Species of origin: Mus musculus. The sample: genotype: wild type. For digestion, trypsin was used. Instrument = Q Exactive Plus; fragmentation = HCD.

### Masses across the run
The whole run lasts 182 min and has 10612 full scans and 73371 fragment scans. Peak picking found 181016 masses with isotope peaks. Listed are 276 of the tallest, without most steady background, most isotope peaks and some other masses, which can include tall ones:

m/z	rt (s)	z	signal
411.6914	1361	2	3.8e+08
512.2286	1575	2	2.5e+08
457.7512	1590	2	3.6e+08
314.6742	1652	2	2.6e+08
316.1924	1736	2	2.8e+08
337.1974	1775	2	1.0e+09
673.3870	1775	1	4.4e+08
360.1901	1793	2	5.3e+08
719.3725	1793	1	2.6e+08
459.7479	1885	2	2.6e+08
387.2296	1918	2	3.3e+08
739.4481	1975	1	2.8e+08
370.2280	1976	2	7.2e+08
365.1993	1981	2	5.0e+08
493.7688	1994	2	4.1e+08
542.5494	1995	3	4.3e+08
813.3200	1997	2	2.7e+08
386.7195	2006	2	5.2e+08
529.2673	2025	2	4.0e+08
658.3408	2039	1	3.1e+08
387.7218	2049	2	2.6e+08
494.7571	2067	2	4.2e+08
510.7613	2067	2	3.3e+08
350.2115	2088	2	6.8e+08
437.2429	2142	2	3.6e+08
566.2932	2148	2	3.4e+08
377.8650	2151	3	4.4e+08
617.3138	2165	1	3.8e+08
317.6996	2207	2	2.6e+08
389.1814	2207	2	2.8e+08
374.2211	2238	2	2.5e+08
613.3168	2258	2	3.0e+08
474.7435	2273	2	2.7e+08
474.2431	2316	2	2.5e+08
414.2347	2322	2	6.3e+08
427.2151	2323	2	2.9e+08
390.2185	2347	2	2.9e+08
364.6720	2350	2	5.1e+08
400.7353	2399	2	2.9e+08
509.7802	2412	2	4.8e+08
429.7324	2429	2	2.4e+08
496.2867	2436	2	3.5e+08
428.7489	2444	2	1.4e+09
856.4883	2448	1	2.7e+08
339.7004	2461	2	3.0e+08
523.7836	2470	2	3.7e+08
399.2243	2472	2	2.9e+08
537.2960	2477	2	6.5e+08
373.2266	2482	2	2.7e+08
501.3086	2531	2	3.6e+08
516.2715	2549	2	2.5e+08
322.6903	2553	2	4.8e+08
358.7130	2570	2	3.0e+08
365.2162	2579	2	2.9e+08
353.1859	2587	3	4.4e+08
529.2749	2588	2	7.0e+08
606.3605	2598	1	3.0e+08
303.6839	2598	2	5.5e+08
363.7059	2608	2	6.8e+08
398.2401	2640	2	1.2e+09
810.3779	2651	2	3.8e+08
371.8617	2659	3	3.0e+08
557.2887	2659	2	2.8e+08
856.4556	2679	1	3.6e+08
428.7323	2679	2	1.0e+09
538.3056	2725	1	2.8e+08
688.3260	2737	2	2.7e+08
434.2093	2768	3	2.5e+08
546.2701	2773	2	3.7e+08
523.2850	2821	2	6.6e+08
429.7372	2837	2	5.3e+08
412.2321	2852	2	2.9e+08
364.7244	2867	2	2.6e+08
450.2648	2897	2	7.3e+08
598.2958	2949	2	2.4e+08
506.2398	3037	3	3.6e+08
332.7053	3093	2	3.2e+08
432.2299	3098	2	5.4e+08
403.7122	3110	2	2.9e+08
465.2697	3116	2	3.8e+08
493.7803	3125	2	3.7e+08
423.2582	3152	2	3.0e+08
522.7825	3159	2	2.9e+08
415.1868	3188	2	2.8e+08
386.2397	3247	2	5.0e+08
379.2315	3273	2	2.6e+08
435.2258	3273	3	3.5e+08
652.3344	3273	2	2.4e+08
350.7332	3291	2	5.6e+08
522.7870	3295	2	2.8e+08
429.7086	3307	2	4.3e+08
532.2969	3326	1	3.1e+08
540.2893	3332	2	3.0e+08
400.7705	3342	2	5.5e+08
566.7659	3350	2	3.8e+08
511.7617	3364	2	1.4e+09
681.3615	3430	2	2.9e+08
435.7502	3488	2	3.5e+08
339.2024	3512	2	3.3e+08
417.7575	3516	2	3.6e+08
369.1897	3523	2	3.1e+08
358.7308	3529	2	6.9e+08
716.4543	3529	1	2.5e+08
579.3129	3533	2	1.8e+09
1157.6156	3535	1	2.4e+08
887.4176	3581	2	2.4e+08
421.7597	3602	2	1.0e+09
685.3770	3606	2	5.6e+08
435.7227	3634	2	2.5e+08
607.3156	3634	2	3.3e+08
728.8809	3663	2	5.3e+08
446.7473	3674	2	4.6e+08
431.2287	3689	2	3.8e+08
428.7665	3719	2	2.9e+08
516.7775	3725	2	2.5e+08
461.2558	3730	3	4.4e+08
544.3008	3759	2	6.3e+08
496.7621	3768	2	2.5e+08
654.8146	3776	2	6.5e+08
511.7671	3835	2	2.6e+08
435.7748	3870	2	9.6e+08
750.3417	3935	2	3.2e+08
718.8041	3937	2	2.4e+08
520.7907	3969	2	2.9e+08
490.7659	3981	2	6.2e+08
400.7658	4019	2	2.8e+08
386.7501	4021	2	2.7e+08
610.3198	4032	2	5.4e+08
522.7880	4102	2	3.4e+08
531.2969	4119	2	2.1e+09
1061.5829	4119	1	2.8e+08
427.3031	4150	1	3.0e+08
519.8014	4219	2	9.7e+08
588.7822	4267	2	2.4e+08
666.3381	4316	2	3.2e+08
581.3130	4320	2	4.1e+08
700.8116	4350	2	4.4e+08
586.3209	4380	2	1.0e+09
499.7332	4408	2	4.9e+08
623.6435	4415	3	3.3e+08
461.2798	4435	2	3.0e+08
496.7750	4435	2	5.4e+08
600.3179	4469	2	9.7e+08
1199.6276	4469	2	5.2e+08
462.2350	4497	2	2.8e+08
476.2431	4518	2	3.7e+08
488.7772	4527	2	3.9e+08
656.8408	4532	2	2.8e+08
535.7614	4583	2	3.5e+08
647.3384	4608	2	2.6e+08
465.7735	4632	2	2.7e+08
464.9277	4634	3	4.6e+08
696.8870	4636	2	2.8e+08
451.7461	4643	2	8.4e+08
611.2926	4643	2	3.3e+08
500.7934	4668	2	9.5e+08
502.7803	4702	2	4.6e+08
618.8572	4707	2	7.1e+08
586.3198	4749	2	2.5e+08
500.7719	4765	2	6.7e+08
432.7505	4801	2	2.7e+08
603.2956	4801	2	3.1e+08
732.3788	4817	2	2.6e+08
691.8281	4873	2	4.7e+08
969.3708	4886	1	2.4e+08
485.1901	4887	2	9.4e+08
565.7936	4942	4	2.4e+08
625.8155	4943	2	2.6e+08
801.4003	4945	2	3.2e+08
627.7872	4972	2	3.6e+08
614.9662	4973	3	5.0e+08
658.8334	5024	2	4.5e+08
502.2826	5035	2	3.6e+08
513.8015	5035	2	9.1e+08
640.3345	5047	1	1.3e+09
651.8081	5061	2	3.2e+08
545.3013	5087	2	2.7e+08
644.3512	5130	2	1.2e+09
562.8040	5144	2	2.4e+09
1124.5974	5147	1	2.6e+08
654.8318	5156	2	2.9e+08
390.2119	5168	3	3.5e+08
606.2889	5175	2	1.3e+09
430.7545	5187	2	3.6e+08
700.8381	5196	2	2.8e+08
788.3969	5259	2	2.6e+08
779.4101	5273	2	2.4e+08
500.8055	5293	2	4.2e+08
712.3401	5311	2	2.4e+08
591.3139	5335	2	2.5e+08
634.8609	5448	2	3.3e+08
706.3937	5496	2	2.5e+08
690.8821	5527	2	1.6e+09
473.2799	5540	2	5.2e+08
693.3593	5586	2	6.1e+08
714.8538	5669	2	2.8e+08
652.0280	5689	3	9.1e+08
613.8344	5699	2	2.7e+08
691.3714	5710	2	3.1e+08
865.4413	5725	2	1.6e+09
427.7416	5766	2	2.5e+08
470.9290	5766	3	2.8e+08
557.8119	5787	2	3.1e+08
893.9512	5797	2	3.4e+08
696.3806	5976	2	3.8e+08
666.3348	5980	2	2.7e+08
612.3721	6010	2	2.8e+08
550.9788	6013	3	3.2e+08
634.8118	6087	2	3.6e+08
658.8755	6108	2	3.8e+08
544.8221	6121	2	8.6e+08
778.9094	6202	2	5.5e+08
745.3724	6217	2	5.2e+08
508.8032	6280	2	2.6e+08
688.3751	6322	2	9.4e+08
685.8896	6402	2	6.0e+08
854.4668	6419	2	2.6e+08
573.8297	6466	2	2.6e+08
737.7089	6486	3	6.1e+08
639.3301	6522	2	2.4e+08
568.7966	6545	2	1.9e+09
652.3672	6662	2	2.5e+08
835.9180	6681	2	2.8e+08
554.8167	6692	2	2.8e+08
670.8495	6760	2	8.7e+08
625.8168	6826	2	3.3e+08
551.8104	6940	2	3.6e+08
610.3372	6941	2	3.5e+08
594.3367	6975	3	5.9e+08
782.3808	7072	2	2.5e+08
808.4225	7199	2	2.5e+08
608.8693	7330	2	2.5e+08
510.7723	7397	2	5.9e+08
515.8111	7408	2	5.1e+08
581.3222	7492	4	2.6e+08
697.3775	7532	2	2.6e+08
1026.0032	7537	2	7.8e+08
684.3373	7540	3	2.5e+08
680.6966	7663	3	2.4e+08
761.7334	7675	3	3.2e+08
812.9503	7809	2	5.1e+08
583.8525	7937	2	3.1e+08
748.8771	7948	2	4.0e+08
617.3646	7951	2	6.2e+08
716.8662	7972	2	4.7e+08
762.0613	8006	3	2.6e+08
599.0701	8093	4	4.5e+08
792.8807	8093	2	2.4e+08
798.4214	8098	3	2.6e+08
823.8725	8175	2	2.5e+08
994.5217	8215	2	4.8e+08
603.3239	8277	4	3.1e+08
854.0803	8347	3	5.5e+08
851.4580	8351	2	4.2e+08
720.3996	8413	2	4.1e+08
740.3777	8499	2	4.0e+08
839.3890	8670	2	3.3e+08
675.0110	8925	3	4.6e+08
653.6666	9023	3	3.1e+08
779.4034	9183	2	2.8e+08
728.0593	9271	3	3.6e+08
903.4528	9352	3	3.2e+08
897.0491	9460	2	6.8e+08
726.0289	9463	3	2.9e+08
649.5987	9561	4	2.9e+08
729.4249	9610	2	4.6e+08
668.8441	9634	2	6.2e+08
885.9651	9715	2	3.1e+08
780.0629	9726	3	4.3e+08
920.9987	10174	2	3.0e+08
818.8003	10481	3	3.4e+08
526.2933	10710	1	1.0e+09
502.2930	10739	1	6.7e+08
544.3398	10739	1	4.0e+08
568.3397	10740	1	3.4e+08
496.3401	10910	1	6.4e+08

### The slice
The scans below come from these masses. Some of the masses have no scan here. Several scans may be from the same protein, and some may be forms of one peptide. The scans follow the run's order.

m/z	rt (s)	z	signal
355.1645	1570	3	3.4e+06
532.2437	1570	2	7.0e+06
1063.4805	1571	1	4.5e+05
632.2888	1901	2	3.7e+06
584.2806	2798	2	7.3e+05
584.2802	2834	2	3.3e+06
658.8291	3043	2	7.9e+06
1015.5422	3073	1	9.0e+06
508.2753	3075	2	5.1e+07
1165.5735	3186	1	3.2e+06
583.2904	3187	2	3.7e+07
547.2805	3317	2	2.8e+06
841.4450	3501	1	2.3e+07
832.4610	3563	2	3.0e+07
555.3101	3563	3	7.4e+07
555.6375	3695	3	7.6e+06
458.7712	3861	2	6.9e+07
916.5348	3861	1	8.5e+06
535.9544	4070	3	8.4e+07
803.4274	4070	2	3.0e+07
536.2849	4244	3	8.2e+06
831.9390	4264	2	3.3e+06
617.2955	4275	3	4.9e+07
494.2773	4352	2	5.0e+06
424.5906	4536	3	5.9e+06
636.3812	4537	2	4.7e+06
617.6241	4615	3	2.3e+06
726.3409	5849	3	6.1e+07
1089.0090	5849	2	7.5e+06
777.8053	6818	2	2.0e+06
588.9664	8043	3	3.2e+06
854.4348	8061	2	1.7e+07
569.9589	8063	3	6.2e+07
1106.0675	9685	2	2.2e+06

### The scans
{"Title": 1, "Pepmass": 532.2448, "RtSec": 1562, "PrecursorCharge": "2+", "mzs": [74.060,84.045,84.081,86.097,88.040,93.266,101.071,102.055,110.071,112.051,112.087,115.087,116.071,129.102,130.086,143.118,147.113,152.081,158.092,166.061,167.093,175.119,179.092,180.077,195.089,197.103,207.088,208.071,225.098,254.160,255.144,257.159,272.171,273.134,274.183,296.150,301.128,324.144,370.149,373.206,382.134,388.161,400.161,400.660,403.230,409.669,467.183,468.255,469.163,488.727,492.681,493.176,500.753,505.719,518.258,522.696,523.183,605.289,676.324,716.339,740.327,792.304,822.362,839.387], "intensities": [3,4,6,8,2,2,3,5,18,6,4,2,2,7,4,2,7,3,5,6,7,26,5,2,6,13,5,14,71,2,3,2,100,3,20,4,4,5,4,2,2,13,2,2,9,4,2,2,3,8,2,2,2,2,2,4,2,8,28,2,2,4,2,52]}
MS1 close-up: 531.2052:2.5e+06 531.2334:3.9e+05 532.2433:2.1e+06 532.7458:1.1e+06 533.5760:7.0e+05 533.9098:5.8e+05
Candidate: SHYASDEVR
Probability: 0.99
Source protein: Spectrin alpha chain, non-erythrocytic 1 (Sptan1, P16546)
Interpreted peaks:
84.045 → imm. E-H2O
88.040 → imm. D
102.055 → imm. E
110.071 → imm. H
112.087 → imm. R-NH3
158.092 → y1-NH3
175.119 → y1
197.103 → a2
207.088 → b2-H2O
225.098 → b2
257.159 → y2-NH3
273.134 → int HY-CO
301.128 → int HY
370.149 → b3-H2O
388.161 → b3
403.230 → y3
488.727 → y8^2+
518.258 → y4
605.289 → y5
676.324 → y6
822.362 → y7-NH3
839.387 → y7

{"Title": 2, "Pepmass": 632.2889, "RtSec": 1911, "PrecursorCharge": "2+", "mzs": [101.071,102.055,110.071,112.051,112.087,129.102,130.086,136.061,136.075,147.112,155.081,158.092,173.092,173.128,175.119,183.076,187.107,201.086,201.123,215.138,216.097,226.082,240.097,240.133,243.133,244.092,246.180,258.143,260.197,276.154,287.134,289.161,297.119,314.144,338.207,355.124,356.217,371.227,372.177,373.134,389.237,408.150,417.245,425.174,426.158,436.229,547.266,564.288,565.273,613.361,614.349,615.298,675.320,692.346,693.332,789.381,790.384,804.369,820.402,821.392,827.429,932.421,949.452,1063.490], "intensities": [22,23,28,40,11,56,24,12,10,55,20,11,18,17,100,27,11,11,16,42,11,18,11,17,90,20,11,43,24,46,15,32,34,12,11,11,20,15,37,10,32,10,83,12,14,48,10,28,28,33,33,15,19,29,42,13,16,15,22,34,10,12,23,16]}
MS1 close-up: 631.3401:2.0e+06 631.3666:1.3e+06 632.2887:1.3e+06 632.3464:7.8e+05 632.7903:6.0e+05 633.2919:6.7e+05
Candidate: EANQQQ[Deamidated]QFNR
Probability: 0.50
Alternatives: EANQQQQ[Deamidated]FNR - 0.25; EANQQ[Deamidated]QQFNR - 0.20
Source protein: Spectrin alpha chain, non-erythrocytic 1 (Sptan1, P16546)
Interpreted peaks for the leading candidate:
101.071 → imm. Q
102.055 → a1
112.087 → imm. R-NH3
158.092 → y1-NH3
173.092 → a2
175.119 → y1
183.076 → b2-H2O
201.086 → b2
287.134 → a3
289.161 → y2
297.119 → b3-H2O
314.144 → int ANQ
425.174 → b4-H2O
426.158 → b4-NH3
436.229 → y3
547.266 → y4-NH3
564.288 → y4
693.332 → y5
804.369 → y6-NH3
821.392 → y6
932.421 → y7-NH3
949.452 → y7
1063.490 → y8

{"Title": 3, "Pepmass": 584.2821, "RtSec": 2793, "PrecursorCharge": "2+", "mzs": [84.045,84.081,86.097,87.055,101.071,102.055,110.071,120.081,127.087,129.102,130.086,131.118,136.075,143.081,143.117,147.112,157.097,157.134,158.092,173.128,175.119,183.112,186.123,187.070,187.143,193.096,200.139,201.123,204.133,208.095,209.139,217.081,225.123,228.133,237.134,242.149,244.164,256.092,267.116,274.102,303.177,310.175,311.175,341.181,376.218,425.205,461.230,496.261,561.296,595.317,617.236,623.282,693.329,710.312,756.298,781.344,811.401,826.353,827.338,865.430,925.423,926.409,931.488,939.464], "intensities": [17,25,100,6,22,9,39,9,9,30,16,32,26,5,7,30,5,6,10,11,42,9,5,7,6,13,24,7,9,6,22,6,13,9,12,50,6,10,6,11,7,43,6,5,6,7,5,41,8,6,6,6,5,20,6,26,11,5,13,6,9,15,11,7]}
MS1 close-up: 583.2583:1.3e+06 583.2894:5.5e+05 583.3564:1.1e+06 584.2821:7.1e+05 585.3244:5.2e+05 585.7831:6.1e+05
Candidate: LQVASDEN[Deamidated]YK
Probability: 0.99
Source protein: Spectrin alpha chain, non-erythrocytic 1 (Sptan1, P16546)
Interpreted peaks:
84.045 → imm. E-H2O
84.081 → imm. K-NH3
86.097 → imm. L/I
101.071 → imm. Q
102.055 → imm. E
129.102 → y1-H2O
130.086 → y1-NH3
136.075 → imm. Y
147.112 → y1
225.123 → b2-NH3
242.149 → b2
256.092 → int ASD-H2O
274.102 → int ASD
310.175 → y2
425.205 → y3
756.298 → y6
827.338 → y7
926.409 → y8

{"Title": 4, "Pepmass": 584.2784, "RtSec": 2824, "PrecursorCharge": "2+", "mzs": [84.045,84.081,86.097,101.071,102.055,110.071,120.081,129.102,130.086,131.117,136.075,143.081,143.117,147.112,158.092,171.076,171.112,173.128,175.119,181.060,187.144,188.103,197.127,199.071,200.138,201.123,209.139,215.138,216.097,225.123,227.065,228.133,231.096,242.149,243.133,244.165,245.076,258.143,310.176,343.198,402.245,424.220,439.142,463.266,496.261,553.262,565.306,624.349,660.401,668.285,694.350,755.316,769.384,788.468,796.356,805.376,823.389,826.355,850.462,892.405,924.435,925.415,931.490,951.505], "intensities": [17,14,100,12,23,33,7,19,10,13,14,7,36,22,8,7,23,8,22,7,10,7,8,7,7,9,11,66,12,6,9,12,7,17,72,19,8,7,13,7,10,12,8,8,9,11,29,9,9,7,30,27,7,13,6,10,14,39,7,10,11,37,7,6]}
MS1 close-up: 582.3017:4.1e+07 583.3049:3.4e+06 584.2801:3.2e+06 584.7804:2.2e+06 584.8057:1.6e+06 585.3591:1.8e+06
Candidate: LQ[Deamidated]VASDENYK
Probability: 0.95
Source protein: Spectrin alpha chain, non-erythrocytic 1 (Sptan1, P16546)
Interpreted peaks:
84.045 → imm. E-H2O
84.081 → imm. K-NH3
86.097 → imm. L/I
102.055 → imm. E
129.102 → y1-H2O
130.086 → y1-NH3
136.075 → imm. Y
143.117 → int VA-CO
147.112 → y1
171.112 → int VA
215.138 → a2
225.123 → b2-H2O
227.065 → int DE-H2O
243.133 → b2
245.076 → int DE
258.143 → int VAS
310.176 → y2
424.220 → y3
553.262 → y4
668.285 → y5
755.316 → y6
826.355 → y7
925.415 → y8

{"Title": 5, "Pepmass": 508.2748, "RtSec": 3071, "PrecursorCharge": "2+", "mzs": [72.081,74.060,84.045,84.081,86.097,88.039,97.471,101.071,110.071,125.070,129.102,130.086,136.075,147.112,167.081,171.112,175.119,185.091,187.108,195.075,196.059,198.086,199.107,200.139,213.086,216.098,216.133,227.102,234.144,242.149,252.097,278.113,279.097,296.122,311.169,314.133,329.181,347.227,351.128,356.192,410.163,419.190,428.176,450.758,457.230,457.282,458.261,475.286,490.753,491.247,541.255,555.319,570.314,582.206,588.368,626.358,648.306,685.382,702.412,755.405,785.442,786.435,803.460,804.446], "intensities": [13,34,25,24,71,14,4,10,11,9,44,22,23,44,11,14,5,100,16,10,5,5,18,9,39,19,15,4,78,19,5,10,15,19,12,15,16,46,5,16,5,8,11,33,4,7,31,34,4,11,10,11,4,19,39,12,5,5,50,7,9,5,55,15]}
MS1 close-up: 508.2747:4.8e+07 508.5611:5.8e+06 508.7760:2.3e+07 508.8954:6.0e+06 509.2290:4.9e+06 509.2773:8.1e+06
Candidate: DPTNIQLSK
Probability: 0.99
Source protein: a variant or close relative of Spectrin alpha chain, non-erythrocytic 1 (Sptan1, P16546)
Interpreted peaks:
74.060 → imm. T
84.045 → imm. Q-NH3
84.081 → imm. K-NH3
86.097 → imm. L/I
88.039 → a1
101.071 → imm. Q
129.102 → y1-H2O
130.086 → y1-NH3
147.112 → y1
171.112 → int PT-CO
185.091 → a2
195.075 → b2-H2O
198.086 → int TN-H2O
199.107 → int PT
213.086 → b2
216.098 → int TN
216.133 → y2-H2O
234.144 → y2
242.149 → int IQ
296.122 → b3-H2O
311.169 → int TNI-H2O
314.133 → b3
329.181 → int TNI
347.227 → y3
356.192 → int NIQ
410.163 → b4-H2O
428.176 → b4
450.758 → y8^2+
458.261 → y4-NH3
475.286 → y4
541.255 → b5
588.368 → y5
685.382 → y6-NH3
702.412 → y6
785.442 → y7-H2O
786.435 → y7-NH3
803.460 → y7

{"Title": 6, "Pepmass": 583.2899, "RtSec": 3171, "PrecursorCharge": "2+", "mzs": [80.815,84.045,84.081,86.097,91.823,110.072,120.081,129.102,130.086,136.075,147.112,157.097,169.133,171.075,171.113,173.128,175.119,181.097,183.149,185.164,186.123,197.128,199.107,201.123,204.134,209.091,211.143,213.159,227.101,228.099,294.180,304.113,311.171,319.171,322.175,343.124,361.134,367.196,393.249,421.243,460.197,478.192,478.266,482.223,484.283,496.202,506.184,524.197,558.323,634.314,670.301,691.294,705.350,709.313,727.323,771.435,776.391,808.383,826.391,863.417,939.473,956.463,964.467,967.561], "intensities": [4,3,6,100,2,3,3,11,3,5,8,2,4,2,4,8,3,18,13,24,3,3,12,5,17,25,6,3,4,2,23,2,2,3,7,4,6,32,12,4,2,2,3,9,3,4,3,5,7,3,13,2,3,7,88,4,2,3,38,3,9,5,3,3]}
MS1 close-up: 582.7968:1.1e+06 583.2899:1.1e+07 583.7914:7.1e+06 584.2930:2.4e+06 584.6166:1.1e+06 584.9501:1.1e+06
Candidate: EPIVGSTDYGK
Probability: 0.99
Source protein: Spectrin alpha chain, non-erythrocytic 1 (Sptan1, P16546)
Interpreted peaks:
84.045 → imm. E-H2O
84.081 → imm. K-NH3
86.097 → imm. L/I
129.102 → y1-H2O
130.086 → y1-NH3
136.075 → imm. Y
147.112 → y1
157.097 → int VG
183.149 → int PI-CO
185.164 → int IV-CO
186.123 → y2-H2O
199.107 → a2
204.134 → y2
209.091 → b2-H2O
211.143 → int PI
213.159 → int IV
227.101 → b2
304.113 → int STD
322.175 → b3-H2O
361.134 → int GSTD
367.196 → y3
421.243 → b4-H2O
478.266 → b5-H2O
482.223 → y4
670.301 → y6
709.313 → y7-H2O
727.323 → y7
808.383 → y8-H2O
826.391 → y8
939.473 → y9

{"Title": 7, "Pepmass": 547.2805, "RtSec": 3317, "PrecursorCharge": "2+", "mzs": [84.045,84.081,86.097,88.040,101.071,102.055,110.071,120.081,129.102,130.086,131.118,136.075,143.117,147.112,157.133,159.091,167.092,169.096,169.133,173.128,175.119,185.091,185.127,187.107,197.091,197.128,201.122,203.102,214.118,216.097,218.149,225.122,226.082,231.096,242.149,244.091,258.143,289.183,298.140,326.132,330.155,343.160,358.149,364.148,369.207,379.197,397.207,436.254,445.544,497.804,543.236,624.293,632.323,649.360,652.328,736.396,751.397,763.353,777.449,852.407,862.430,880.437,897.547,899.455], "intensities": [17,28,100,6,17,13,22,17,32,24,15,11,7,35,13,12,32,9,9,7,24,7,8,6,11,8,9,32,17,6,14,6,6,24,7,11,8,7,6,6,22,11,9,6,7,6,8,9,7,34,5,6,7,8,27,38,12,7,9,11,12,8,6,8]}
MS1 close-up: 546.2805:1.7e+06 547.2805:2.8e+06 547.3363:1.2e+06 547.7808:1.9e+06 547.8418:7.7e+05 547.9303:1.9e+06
Candidate: VNEVSQ[Deamidated]FAAK
Probability: 0.98
Source protein: Spectrin alpha chain, non-erythrocytic 1 (Sptan1, P16546)
Interpreted peaks:
84.045 → imm. E-H2O
84.081 → imm. K-NH3
102.055 → imm. E
120.081 → imm. F
129.102 → y1-H2O
130.086 → y1-NH3
147.112 → y1
197.091 → b2-NH3
201.122 → y2-NH3
214.118 → b2
218.149 → y2
289.183 → y3
326.132 → b3-NH3
343.160 → b3
364.148 → int SQ[Deamidated]F
436.254 → y4
652.328 → y6
751.397 → y7
862.430 → y8-H2O
880.437 → y8

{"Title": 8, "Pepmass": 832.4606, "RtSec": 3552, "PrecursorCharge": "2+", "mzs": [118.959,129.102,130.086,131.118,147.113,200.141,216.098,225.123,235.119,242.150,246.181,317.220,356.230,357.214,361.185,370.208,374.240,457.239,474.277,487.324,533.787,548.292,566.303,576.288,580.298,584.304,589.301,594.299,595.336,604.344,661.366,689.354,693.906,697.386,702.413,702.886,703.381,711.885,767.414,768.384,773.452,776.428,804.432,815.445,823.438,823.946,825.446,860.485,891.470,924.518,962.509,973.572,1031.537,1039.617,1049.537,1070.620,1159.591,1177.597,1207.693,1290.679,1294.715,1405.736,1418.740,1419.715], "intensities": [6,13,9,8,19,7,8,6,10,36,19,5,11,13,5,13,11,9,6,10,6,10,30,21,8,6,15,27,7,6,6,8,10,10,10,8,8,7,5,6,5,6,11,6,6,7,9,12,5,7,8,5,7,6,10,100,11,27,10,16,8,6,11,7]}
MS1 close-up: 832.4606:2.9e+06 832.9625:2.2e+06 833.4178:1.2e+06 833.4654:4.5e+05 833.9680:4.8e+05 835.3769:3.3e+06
Candidate: LQQSHPLSASQIQVK
Probability: 0.99
Source protein: Spectrin alpha chain, non-erythrocytic 1 (Sptan1, P16546)
Interpreted peaks:
129.102 → y1-H2O
130.086 → y1-NH3
147.113 → y1
216.098 → int QS
225.123 → b2-NH3
235.119 → int HP
242.150 → b2
246.181 → y2
356.230 → y3-H2O
357.214 → y3-NH3
370.208 → b3
374.240 → y3
457.239 → b4
487.324 → y4
566.303 → a5
576.288 → b5-H2O
580.298 → b11-H2O^2+
584.304 → int PLSASQ
589.301 → b11^2+
594.299 → b5
595.336 → y11-H2O^2+
604.344 → y11^2+
702.413 → y6
702.886 → y13-H2O^2+
703.381 → y13-NH3^2+
711.885 → y13^2+
773.452 → y7
804.432 → b7
823.946 → prec-NH3^2+
860.485 → y8
891.470 → b8
962.509 → b9
973.572 → y9
1049.537 → b10
1070.620 → y10
1159.591 → b11-H2O
1177.597 → b11
1290.679 → b12
1294.715 → y12
1405.736 → y13-NH3
1418.740 → b13

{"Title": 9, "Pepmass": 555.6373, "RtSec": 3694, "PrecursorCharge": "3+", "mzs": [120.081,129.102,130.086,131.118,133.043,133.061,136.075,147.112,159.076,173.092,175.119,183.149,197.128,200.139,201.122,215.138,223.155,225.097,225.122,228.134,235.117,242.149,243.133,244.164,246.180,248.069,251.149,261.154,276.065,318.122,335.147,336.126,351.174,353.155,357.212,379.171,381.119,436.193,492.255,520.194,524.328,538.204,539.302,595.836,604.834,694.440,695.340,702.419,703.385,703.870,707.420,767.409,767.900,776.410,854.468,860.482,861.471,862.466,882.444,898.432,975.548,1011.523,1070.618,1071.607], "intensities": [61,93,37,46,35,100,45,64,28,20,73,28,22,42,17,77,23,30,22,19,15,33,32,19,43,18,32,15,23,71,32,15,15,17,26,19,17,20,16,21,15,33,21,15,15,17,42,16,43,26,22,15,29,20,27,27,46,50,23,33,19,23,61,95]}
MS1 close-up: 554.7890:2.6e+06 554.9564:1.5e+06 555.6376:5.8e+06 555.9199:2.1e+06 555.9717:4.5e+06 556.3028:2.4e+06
Compared with scan 8, the neutral mass is about 0.98 Da heavier. The peaks in common include that scan's b2, y1 and y2. Shifted by that mass, divided by the ion's charge: that scan's y8 to 861.471, y10 to 1071.607, y11^2+ to 604.834.
Candidate: LQQSHPLSASQ[Deamidated]IQVK
Probability: 0.55
Alternatives: LQQSHPLSASQIQ[Deamidated]VK - 0.35
Source protein: Spectrin alpha chain, non-erythrocytic 1 (Sptan1, P16546)
Interpreted peaks for the leading candidate:
129.102 → y1-H2O
130.086 → y1-NH3
147.112 → y1
225.122 → b2-NH3
242.149 → b2
244.164 → y4^2+
246.180 → y2
335.147 → int QSH-H2O
353.155 → int QSH
357.212 → y3-NH3
595.836 → y11-H2O^2+
604.834 → y11^2+
703.870 → y13-NH3^2+
767.409 → y14-H2O^2+
767.900 → y14-NH3^2+
776.410 → y14^2+
861.471 → y8
1071.607 → y10

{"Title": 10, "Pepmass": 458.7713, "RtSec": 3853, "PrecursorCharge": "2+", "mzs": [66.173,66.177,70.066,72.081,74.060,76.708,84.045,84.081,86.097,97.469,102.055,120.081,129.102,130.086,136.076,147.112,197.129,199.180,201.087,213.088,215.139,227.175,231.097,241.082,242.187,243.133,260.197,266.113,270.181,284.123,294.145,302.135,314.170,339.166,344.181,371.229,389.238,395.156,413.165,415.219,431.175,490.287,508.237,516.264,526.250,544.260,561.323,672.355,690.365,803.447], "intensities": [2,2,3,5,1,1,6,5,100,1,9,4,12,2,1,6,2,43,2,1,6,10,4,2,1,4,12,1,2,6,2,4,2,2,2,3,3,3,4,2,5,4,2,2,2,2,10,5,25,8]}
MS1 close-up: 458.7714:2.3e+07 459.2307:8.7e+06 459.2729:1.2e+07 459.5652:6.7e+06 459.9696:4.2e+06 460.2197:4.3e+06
Candidate: LLEATELK
Probability: 0.99
Source protein: Spectrin alpha chain, non-erythrocytic 1 (Sptan1, P16546)
Interpreted peaks:
74.060 → imm. T
84.045 → imm. E-H2O
84.081 → imm. K-NH3
86.097 → imm. L/I
102.055 → imm. E
129.102 → y1-H2O
130.086 → y1-NH3
147.112 → y1
199.180 → a2
201.087 → int EA
213.088 → int TE-H2O
215.139 → int LE-CO
227.175 → b2
231.097 → int TE
242.187 → y2-H2O
243.133 → int LE
260.197 → y2
284.123 → int EAT-H2O
302.135 → int EAT
314.170 → int LEA
344.181 → int TEL
371.229 → y3-H2O
389.238 → y3
415.219 → int LEAT
431.175 → int EATE
490.287 → y4
561.323 → y5
672.355 → y6-H2O
690.365 → y6
803.447 → y7

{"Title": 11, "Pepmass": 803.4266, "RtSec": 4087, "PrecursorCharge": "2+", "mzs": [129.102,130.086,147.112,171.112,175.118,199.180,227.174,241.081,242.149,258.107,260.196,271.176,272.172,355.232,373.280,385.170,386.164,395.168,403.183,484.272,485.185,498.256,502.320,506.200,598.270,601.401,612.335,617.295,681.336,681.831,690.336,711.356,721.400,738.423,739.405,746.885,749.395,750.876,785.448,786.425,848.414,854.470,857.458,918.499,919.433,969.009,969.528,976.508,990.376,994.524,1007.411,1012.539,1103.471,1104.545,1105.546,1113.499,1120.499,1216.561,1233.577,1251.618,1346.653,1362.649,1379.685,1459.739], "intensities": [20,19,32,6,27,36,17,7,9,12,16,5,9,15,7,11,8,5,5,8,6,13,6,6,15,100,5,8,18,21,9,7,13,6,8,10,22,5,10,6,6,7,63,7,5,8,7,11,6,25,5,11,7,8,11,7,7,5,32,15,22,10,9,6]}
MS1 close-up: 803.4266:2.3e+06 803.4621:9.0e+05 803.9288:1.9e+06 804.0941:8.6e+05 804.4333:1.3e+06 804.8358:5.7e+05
Candidate: LIQEQHPEEELIK
Probability: 0.99
Source protein: Spectrin alpha chain, non-erythrocytic 1 (Sptan1, P16546)
Interpreted peaks:
129.102 → y1-H2O
130.086 → y1-NH3
147.112 → y1
199.180 → a2
227.174 → b2
242.149 → int IQ
258.107 → int QE
260.196 → y2
355.232 → b3
373.280 → y3
386.164 → int QEQ
395.168 → int EQH
484.272 → b4
485.185 → int PEEE
502.320 → y4
598.270 → int PEEEL
612.335 → b5
617.295 → b10^2+
681.336 → y11-H2O^2+
681.831 → y11-NH3^2+
690.336 → y11^2+
711.356 → int PEEELI
721.400 → a6
746.885 → y12^2+
749.395 → b6
857.458 → y7
976.508 → y8-H2O
994.524 → y8
1104.545 → b9
1105.546 → y9-NH3
1216.561 → b10-NH3
1233.577 → b10
1251.618 → y10
1346.653 → b11
1362.649 → y11-NH3
1379.685 → y11
1459.739 → b12

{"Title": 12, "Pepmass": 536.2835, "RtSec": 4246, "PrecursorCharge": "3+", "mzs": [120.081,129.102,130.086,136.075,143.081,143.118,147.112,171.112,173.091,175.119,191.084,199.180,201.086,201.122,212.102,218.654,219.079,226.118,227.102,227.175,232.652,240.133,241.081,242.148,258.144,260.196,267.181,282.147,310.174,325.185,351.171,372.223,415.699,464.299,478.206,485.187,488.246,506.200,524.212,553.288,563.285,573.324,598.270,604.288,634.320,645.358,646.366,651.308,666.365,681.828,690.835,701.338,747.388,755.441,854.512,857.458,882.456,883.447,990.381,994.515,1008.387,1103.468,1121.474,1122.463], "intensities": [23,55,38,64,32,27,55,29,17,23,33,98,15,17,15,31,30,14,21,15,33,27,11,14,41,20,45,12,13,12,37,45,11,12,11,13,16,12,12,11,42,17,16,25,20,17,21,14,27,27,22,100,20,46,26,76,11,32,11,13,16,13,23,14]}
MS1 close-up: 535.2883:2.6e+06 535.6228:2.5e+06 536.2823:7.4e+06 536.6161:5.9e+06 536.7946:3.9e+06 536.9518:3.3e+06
Compared with scan 11, the neutral mass is about 0.99 Da heavier. The peaks in common include scan 11's b2, y1, y2, y7 and y8. Shifted by that mass, divided by the ion's charge: scan 11's y11^2+ to 690.835.
Candidate: LIQ[Deamidated]EQHPEEELIK
Probability: 0.55
Alternatives: LIQEQ[Deamidated]HPEEELIK - 0.40
Source protein: Spectrin alpha chain, non-erythrocytic 1 (Sptan1, P16546)
Interpreted peaks for the leading candidate:
129.102 → y1-H2O
130.086 → y1-NH3
147.112 → y1
199.180 → a2
227.175 → b2
260.196 → y2
485.187 → int PEEE
524.212 → int Q[Deamidated]EQH
598.270 → int PEEEL
681.828 → y11-H2O^2+
690.835 → y11^2+
857.458 → y7
994.515 → y8

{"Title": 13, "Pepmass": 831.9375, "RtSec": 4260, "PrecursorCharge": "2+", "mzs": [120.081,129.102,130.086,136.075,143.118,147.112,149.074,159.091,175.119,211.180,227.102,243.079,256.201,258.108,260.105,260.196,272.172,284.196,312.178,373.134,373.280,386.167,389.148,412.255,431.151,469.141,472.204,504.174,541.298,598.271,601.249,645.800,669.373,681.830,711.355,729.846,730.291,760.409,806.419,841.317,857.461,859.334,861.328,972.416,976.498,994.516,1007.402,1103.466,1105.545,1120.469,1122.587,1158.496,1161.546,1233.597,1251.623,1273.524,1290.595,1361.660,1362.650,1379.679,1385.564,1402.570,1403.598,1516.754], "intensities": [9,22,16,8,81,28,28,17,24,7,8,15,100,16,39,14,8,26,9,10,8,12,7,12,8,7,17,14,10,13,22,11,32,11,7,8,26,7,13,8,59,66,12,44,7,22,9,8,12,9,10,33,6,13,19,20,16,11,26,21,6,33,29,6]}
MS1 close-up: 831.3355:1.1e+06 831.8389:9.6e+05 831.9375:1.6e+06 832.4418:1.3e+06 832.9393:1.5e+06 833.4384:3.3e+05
Against scan 11, this peptide measures about 57.02 Da heavier. Recurring here: scan 11's y1, y2, y3, y7, y8, y10 and y11. Shifted by that mass: scan 11's b2 to 284.196, b3 to 412.255, b4 to 541.298, b6 to 806.419, b9 to 1161.546.
Candidate: [Carbamidomethyl]-LIQEQHPEEELIK
Probability: 0.55
Source protein: Spectrin alpha chain, non-erythrocytic 1 (Sptan1, P16546), if the peptide is right
Interpreted peaks:
129.102 → y1-H2O
130.086 → y1-NH3
143.118 → a1
147.112 → y1
227.102 → int PE
256.201 → a2
258.108 → int QE
260.196 → y2
284.196 → b2
373.280 → y3
386.167 → int QEQ
412.255 → b3
541.298 → b4
598.271 → int PEEEL
645.800 → b10^2+
681.830 → y11-NH3^2+
711.355 → int PEEELI
760.409 → y6
806.419 → b6
857.461 → y7
976.498 → y8-H2O
994.516 → y8
1105.545 → y9-NH3
1122.587 → y9
1161.546 → b9
1233.597 → y10-H2O
1251.623 → y10
1290.595 → b10
1361.660 → y11-H2O
1362.650 → y11-NH3
1379.679 → y11
1516.754 → b12

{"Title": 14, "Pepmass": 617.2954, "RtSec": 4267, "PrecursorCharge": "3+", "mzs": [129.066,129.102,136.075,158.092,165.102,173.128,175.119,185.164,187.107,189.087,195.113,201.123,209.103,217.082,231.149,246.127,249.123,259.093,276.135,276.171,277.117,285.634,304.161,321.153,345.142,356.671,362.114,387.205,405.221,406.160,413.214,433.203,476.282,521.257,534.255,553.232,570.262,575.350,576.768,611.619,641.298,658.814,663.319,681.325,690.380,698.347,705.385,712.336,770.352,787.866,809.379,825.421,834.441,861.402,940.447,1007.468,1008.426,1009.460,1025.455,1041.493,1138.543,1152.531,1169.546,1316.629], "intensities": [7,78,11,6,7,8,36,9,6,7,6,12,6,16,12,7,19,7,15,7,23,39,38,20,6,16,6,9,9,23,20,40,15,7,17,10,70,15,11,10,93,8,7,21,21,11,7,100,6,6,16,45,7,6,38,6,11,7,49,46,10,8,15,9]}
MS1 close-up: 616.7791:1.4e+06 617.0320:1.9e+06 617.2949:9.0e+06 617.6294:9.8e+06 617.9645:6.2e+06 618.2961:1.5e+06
Candidate: KFEEFQTDLAAHEER
Probability: 0.99
Source protein: Spectrin alpha chain, non-erythrocytic 1 (Sptan1, P16546)
Interpreted peaks:
158.092 → y1-NH3
175.119 → y1
189.087 → int TD-CO
209.103 → int AH
217.082 → int TD
249.123 → int FE-CO
259.093 → int EE
276.135 → int FQ
276.171 → b2
277.117 → int FE
285.634 → y4^2+
304.161 → y2
321.153 → y5^2+
345.142 → int QTD
356.671 → y6^2+
387.205 → b3-H2O
406.160 → int FEE
413.214 → y7^2+
433.203 → y3
534.255 → b4
553.232 → y4-NH3
570.262 → y4
576.768 → y10-NH3^2+
611.619 → prec-NH3^3+
641.298 → y5
658.814 → y11^2+
663.319 → b5-H2O
681.325 → b5
712.336 → y6
809.379 → b6
825.421 → y7
940.447 → y8
1008.426 → b8-NH3
1025.455 → b8
1041.493 → y9
1138.543 → b9
1152.531 → y10-NH3
1169.546 → y10
1316.629 → y11

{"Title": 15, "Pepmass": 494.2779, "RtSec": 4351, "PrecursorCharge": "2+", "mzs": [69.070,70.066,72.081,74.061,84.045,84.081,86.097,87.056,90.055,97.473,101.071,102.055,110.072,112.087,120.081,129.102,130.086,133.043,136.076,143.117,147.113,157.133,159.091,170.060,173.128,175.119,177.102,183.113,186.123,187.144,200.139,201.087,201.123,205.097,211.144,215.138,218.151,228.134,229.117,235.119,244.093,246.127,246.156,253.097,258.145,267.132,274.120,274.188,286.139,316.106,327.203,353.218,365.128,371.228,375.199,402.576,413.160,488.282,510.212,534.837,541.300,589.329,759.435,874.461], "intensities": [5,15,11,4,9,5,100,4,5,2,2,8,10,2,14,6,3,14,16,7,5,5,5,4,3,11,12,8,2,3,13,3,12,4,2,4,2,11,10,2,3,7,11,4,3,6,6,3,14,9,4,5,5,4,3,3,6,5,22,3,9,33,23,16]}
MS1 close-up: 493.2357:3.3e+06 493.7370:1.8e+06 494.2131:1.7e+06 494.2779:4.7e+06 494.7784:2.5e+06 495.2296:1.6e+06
Candidate: IDGITIQ[Deamidated]AR
Probability: 0.99
Source protein: Spectrin alpha chain, non-erythrocytic 1 (Sptan1, P16546)
Interpreted peaks:
74.061 → imm. T
86.097 → imm. L/I
112.087 → imm. R-NH3
175.119 → y1
187.144 → int IT-CO
201.087 → int Q[Deamidated]A
201.123 → a2
215.138 → int IT
229.117 → b2
246.156 → y2
258.145 → a3
286.139 → b3
375.199 → y3
488.282 → y4
589.329 → y5
759.435 → y7
874.461 → y8

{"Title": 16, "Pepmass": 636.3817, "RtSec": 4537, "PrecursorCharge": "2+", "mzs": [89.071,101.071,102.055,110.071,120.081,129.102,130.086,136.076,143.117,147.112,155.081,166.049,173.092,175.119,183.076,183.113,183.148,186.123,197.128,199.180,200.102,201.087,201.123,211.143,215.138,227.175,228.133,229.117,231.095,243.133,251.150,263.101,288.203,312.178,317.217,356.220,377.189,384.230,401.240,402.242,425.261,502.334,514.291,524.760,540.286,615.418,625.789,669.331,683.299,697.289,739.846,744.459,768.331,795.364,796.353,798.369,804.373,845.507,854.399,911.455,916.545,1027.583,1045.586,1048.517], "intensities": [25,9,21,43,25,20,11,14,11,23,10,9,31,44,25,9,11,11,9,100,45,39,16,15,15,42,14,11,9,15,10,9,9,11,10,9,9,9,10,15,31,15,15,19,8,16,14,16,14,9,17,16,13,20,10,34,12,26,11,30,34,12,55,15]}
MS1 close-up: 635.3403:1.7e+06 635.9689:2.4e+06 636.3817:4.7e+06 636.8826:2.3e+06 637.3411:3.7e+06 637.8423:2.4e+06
Compared with scan 10, the neutral mass is about 355.22 Da heavier. The peaks in common include that scan's b2 and y1. Moved by the same mass: that scan's y2 to 615.418 (y5 here), y3 to 744.459 (y6 here), y4 to 845.507 (y7 here), y5 to 916.545 (y8 here), y6 to 1045.586 (y9 here).
Candidate: LLEATELK[Carbamidomethyl]GIK
Probability: 0.75
Source protein: Spectrin alpha chain, non-erythrocytic 1 (Sptan1, P16546), if the peptide is right
Interpreted peaks:
102.055 → imm. E
129.102 → y1-H2O
130.086 → y1-NH3
147.112 → y1
199.180 → a2
227.175 → b2
317.217 → y3
356.220 → b3
502.334 → y4
514.291 → y9-H2O^2+
615.418 → y5
744.459 → y6
845.507 → y7
916.545 → y8
1027.583 → y9-H2O
1045.586 → y9

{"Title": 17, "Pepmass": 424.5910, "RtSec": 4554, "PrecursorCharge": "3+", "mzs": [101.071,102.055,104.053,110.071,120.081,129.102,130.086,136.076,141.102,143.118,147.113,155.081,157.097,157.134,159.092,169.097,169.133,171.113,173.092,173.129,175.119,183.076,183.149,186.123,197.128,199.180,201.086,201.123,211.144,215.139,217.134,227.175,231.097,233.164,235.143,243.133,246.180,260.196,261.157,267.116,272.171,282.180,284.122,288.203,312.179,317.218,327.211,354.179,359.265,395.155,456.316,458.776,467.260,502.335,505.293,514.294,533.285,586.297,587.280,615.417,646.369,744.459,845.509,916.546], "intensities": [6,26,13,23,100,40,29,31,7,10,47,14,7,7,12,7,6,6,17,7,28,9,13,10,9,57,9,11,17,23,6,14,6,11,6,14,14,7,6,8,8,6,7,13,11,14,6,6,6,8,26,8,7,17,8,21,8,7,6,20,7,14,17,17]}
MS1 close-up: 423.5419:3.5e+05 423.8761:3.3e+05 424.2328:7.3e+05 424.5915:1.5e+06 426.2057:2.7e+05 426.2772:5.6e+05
Against scan 10, this peptide measures about 355.22 Da heavier. Recurring here: that scan's b2, y1 and y2. Moved by the same mass: that scan's y3 to 744.459 (y6 here), y4 to 845.509 (y7 here), y5 to 916.546 (y8 here).
Candidate: LLEATELK[Carbamidomethyl]GIK
Probability: 0.90
Source protein: Spectrin alpha chain, non-erythrocytic 1 (Sptan1, P16546)
Interpreted peaks:
102.055 → imm. E
129.102 → y1-H2O
130.086 → y1-NH3
147.113 → y1
199.180 → a2
227.175 → b2
260.196 → y2
317.218 → y3
458.776 → y8^2+
502.335 → y4
514.294 → y9-H2O^2+
615.417 → y5
744.459 → y6
845.509 → y7
916.546 → y8

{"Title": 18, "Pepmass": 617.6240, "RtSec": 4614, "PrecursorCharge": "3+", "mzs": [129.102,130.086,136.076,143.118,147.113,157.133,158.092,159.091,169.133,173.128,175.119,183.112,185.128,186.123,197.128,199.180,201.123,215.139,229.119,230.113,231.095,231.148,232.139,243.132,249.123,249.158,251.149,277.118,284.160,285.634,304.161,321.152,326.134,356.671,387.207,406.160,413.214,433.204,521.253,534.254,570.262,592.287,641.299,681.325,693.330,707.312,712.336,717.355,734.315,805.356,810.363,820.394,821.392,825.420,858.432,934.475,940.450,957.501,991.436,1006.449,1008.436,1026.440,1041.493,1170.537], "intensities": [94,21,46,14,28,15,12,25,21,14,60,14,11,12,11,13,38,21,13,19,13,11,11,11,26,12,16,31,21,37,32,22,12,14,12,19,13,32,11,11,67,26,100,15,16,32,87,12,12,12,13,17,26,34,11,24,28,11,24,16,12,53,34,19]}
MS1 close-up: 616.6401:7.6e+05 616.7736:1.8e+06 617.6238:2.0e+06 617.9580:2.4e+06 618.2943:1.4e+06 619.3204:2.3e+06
Relative to scan 14, this peptide measures about 0.99 Da heavier. The peaks in common include scan 14's y5, y5^2+, y6, y6^2+, y7, y7^2+, y8 and y9. Shifted by that mass: scan 14's b6 to 810.363, b8 to 1026.440, y10 to 1170.537.
Candidate: KFEEFQ[Deamidated]TDLAAHEER
Probability: 0.99
Source protein: Spectrin alpha chain, non-erythrocytic 1 (Sptan1, P16546)
Interpreted peaks:
157.133 → int LA-CO
158.092 → y1-NH3
175.119 → y1
185.128 → int LA
201.123 → int DL-CO
229.119 → int DL
277.118 → y4-NH3^2+
285.634 → y4^2+
304.161 → y2
321.152 → y5^2+
356.671 → y6^2+
406.160 → int FEE
413.214 → y7^2+
433.204 → y3
521.253 → y9^2+
534.254 → b4
570.262 → y4
641.299 → y5
681.325 → b5
712.336 → y6
810.363 → b6
825.420 → y7
940.450 → y8
1008.436 → b8-H2O
1026.440 → b8
1041.493 → y9
1170.537 → y10

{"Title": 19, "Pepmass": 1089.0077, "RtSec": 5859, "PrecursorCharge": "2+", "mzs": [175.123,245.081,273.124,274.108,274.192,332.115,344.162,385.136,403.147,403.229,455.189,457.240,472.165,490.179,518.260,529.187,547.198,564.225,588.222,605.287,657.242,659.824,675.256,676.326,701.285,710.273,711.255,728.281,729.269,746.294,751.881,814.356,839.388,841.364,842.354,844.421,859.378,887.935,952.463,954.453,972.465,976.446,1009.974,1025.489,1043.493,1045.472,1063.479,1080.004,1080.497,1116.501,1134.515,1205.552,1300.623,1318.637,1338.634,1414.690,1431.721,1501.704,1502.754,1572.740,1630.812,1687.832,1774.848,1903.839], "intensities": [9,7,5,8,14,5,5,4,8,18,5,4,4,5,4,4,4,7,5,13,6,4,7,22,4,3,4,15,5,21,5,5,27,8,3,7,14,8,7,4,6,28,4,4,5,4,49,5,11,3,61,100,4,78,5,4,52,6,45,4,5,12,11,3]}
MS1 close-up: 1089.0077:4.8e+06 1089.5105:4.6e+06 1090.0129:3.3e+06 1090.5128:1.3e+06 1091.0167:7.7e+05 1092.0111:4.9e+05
Compared with scan 1, this peptide measures about 1113.53 Da heavier. Recurring here: that scan's y3, y4, y5, y6 and y7. Moved by the same mass: scan 1's b2 to 1338.634 (b14 here), b3 to 1501.704 (b15 here).
Candidate: SADESGQALLAASHYASDEVR
Probability: 0.99
Source protein: Spectrin alpha chain, non-erythrocytic 1 (Sptan1, P16546)
Interpreted peaks:
385.136 → b4-H2O
403.147 → b4
403.229 → y3
472.165 → b5-H2O
490.179 → b5
518.260 → y4
529.187 → b6-H2O
547.198 → b6
605.287 → y5
657.242 → b7-H2O
659.824 → y12^2+
675.256 → b7
676.326 → y6
728.281 → b8-H2O
729.269 → b8-NH3
746.294 → b8
751.881 → y14^2+
839.388 → y7
841.364 → b9-H2O
842.354 → b9-NH3
844.421 → y16^2+
859.378 → b9
887.935 → y17^2+
952.463 → y18^2+
954.453 → b10-H2O
972.465 → b10
976.446 → y8
1009.974 → y19^2+
1025.489 → b11-H2O
1043.493 → b11
1063.479 → y9
1080.004 → prec-H2O^2+
1080.497 → prec-NH3^2+
1116.501 → y10-H2O
1134.515 → y10
1205.552 → y11
1300.623 → y12-H2O
1318.637 → y12
1338.634 → b14
1414.690 → y13-NH3
1431.721 → y13
1501.704 → b15
1502.754 → y14
1572.740 → b16
1630.812 → y15
1687.832 → y16
1774.848 → y17
1903.839 → b19

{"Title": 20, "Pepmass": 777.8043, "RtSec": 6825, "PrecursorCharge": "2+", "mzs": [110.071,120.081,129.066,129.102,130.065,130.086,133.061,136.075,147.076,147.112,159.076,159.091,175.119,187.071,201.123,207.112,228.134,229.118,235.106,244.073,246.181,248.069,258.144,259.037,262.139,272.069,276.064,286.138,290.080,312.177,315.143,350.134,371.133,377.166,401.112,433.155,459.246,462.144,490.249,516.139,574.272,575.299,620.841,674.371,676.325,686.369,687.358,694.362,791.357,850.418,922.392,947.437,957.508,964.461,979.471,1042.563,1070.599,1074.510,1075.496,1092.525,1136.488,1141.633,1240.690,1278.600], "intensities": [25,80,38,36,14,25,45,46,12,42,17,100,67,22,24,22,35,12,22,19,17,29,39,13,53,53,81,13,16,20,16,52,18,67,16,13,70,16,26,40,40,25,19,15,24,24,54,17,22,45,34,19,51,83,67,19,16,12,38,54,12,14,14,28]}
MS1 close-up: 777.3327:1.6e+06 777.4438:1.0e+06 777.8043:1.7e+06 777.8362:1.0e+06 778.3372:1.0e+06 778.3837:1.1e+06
Candidate: EC[Carbamidomethyl]EDVMDWIN[Deamidated]DK
Probability: 0.99
Source protein: Spectrin alpha chain, non-erythrocytic 1 (Sptan1, P16546)
Interpreted peaks:
129.102 → y1-H2O
130.086 → y1-NH3
147.112 → y1
159.091 → imm. W
262.139 → y2
272.069 → b2-H2O
290.080 → b2
377.166 → y3
401.112 → b3-H2O
433.155 → int MDW
490.249 → y4
516.139 → b4-H2O
676.325 → y5
791.357 → y6
922.392 → y7
1136.488 → y9

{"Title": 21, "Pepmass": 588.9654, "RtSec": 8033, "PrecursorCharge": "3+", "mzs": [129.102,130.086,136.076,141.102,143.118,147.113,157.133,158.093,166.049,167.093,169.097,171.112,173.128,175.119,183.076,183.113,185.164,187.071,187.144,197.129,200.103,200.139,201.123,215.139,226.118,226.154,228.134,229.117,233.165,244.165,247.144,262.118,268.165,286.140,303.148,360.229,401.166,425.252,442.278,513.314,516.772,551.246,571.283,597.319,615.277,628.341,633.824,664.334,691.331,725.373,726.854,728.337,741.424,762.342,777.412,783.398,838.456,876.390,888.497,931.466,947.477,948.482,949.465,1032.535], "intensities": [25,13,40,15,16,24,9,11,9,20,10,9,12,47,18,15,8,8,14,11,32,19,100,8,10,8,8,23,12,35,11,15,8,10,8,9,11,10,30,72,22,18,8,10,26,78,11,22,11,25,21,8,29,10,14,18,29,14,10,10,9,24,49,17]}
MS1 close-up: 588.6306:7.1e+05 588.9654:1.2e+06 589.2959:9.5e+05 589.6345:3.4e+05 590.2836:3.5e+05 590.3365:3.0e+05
Candidate: AQLADSFH[Carbamidomethyl]LQQFFR
Probability: 0.90
Source protein: Spectrin alpha chain, non-erythrocytic 1 (Sptan1, P16546)
Interpreted peaks:
158.093 → y1-NH3
175.119 → y1
183.076 → b2-NH3
200.103 → b2
516.772 → y7^2+
597.319 → y4
633.824 → y9^2+
691.331 → y10^2+
725.373 → y5
726.854 → y11^2+
783.398 → y12^2+
838.456 → y6
1032.535 → y7

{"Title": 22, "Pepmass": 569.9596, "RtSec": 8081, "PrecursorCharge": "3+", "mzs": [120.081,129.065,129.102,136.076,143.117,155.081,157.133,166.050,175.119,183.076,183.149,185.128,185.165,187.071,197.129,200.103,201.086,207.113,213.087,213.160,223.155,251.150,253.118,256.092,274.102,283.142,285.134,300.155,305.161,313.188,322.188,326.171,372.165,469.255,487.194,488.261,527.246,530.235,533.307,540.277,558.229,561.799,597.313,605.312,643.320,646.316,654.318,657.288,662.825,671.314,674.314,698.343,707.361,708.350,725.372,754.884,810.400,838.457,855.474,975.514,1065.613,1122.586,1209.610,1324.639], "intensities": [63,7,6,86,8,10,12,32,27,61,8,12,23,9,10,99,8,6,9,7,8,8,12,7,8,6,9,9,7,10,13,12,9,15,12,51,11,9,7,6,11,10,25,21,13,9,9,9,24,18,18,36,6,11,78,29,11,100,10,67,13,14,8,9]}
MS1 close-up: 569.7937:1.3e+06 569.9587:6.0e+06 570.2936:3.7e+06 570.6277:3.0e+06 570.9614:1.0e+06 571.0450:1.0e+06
Against scan 21, this peptide measures about 57.02 Da lighter. The peaks in common include scan 21's b2, y1, y4, y5 and y6. Shifted by that mass, divided by the ion's charge: scan 21's y7 to 975.514, y7^2+ to 488.261, y9^2+ to 605.312, y10^2+ to 662.825, y11^2+ to 698.343.
Candidate: AQLADSFHLQQFFR
Probability: 0.99
Source protein: Spectrin alpha chain, non-erythrocytic 1 (Sptan1, P16546)
Interpreted peaks:
120.081 → imm. F
157.133 → int LA-CO
175.119 → y1
183.076 → b2-NH3
185.128 → int LA
187.071 → int AD
200.103 → b2
223.155 → int HL-CO
251.150 → int HL
256.092 → int ADS-H2O
274.102 → int ADS
285.134 → int FH
300.155 → int LAD
305.161 → y2-NH3
313.188 → b3
322.188 → y2
372.165 → int SFH
469.255 → y3
487.194 → int DSFH
488.261 → y7^2+
561.799 → y8^2+
597.313 → y4
605.312 → y9^2+
654.318 → y10-NH3^2+
662.825 → y10^2+
698.343 → y11^2+
708.350 → y5-NH3
725.372 → y5
754.884 → y12^2+
810.400 → y13-NH3^2+
838.457 → y6
975.514 → y7
1122.586 → y8
1209.610 → y9
1324.639 → y10

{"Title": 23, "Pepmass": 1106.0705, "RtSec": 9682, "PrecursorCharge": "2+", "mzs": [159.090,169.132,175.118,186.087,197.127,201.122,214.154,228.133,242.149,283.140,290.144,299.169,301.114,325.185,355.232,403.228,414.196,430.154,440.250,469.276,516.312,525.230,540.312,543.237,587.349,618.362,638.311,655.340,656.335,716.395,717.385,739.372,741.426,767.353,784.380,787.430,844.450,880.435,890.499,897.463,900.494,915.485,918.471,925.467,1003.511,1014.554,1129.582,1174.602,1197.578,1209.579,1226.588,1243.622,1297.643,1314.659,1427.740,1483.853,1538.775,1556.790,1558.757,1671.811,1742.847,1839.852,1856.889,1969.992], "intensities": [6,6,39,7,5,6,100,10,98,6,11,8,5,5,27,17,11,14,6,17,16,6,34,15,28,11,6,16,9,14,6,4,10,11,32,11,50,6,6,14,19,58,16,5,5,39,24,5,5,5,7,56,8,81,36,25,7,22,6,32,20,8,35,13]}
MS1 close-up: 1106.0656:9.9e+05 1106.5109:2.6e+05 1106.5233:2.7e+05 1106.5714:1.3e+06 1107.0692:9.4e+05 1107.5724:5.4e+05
Candidate: [Carbamidomethyl]-ALINADELANDVAGAEALLDR
Probability: 0.50
Source protein: Spectrin alpha chain, non-erythrocytic 1 (Sptan1, P16546), if the peptide is right
Interpreted peaks:
175.118 → y1
186.087 → int NA
214.154 → a2
228.133 → int IN
242.149 → b2
290.144 → y2
299.169 → int INA
301.114 → int NAD
355.232 → b3
403.228 → y3
414.196 → int INAD
430.154 → int NADE
469.276 → b4
516.312 → y4
540.312 → b5
587.349 → y5
638.311 → b6-NH3
655.340 → b6
716.395 → y6
767.353 → b7-NH3
784.380 → b7
787.430 → y7
844.450 → y8
880.435 → b8-NH3
897.463 → b8
915.485 → y9
1014.554 → y10
1129.582 → y11
1197.578 → b11
1226.588 → y12-NH3
1243.622 → y12
1297.643 → y13-NH3
1314.659 → y13
1427.740 → y14
1538.775 → y15-H2O
1556.790 → y15
1671.811 → y16
1742.847 → y17
1839.852 → y18-NH3
1856.889 → y18

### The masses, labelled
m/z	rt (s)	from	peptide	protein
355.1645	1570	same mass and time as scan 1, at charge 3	SHYASDEVR	Sptan1
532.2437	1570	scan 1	SHYASDEVR	Sptan1
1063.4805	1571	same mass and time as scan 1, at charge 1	SHYASDEVR	Sptan1
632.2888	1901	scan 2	EANQQQ[Deamidated]QFNR (site uncertain)	Sptan1
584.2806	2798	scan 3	LQVASDEN[Deamidated]YK	Sptan1
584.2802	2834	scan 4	LQ[Deamidated]VASDENYK	Sptan1
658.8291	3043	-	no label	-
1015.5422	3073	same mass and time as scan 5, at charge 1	DPTNIQLSK	a variant or close relative of Sptan1
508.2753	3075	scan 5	DPTNIQLSK	a variant or close relative of Sptan1
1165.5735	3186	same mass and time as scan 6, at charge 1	EPIVGSTDYGK	Sptan1
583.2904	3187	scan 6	EPIVGSTDYGK	Sptan1
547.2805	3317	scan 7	VNEVSQ[Deamidated]FAAK	Sptan1
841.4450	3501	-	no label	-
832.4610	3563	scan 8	LQQSHPLSASQIQVK	Sptan1
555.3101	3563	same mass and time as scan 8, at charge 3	LQQSHPLSASQIQVK	Sptan1
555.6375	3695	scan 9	LQQSHPLSASQ[Deamidated]IQVK (site uncertain)	Sptan1
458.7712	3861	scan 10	LLEATELK	Sptan1
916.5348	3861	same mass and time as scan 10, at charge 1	LLEATELK	Sptan1
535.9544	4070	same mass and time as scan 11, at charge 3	LIQEQHPEEELIK	Sptan1
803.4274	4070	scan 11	LIQEQHPEEELIK	Sptan1
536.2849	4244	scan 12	LIQ[Deamidated]EQHPEEELIK (site uncertain)	Sptan1
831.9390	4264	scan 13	[Carbamidomethyl]-LIQEQHPEEELIK (uncertain)	Sptan1, if the peptide is right
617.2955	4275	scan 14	KFEEFQTDLAAHEER	Sptan1
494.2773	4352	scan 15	IDGITIQ[Deamidated]AR	Sptan1
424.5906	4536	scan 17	LLEATELK[Carbamidomethyl]GIK	Sptan1
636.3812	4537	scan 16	LLEATELK[Carbamidomethyl]GIK (uncertain)	Sptan1, if the peptide is right
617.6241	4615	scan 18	KFEEFQ[Deamidated]TDLAAHEER	Sptan1
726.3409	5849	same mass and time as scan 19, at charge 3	SADESGQALLAASHYASDEVR	Sptan1
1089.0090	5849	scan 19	SADESGQALLAASHYASDEVR	Sptan1
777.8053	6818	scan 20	EC[Carbamidomethyl]EDVMDWIN[Deamidated]DK	Sptan1
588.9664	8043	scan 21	AQLADSFH[Carbamidomethyl]LQQFFR	Sptan1
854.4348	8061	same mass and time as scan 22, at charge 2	AQLADSFHLQQFFR	Sptan1
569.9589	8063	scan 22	AQLADSFHLQQFFR	Sptan1
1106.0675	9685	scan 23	[Carbamidomethyl]-ALINADELANDVAGAEALLDR (uncertain)	Sptan1, if the peptide is right

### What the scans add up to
- Scans 1, 2, 3, 4, 5, 6, 7, 8, 9, 10, 11, 12, 14, 15, 17, 18, 19, 20, 21 and 22: 15 peptides of Spectrin alpha chain, non-erythrocytic 1 (Sptan1, P16546) or of its close relatives. Scans 13, 16 and 23 may belong here too.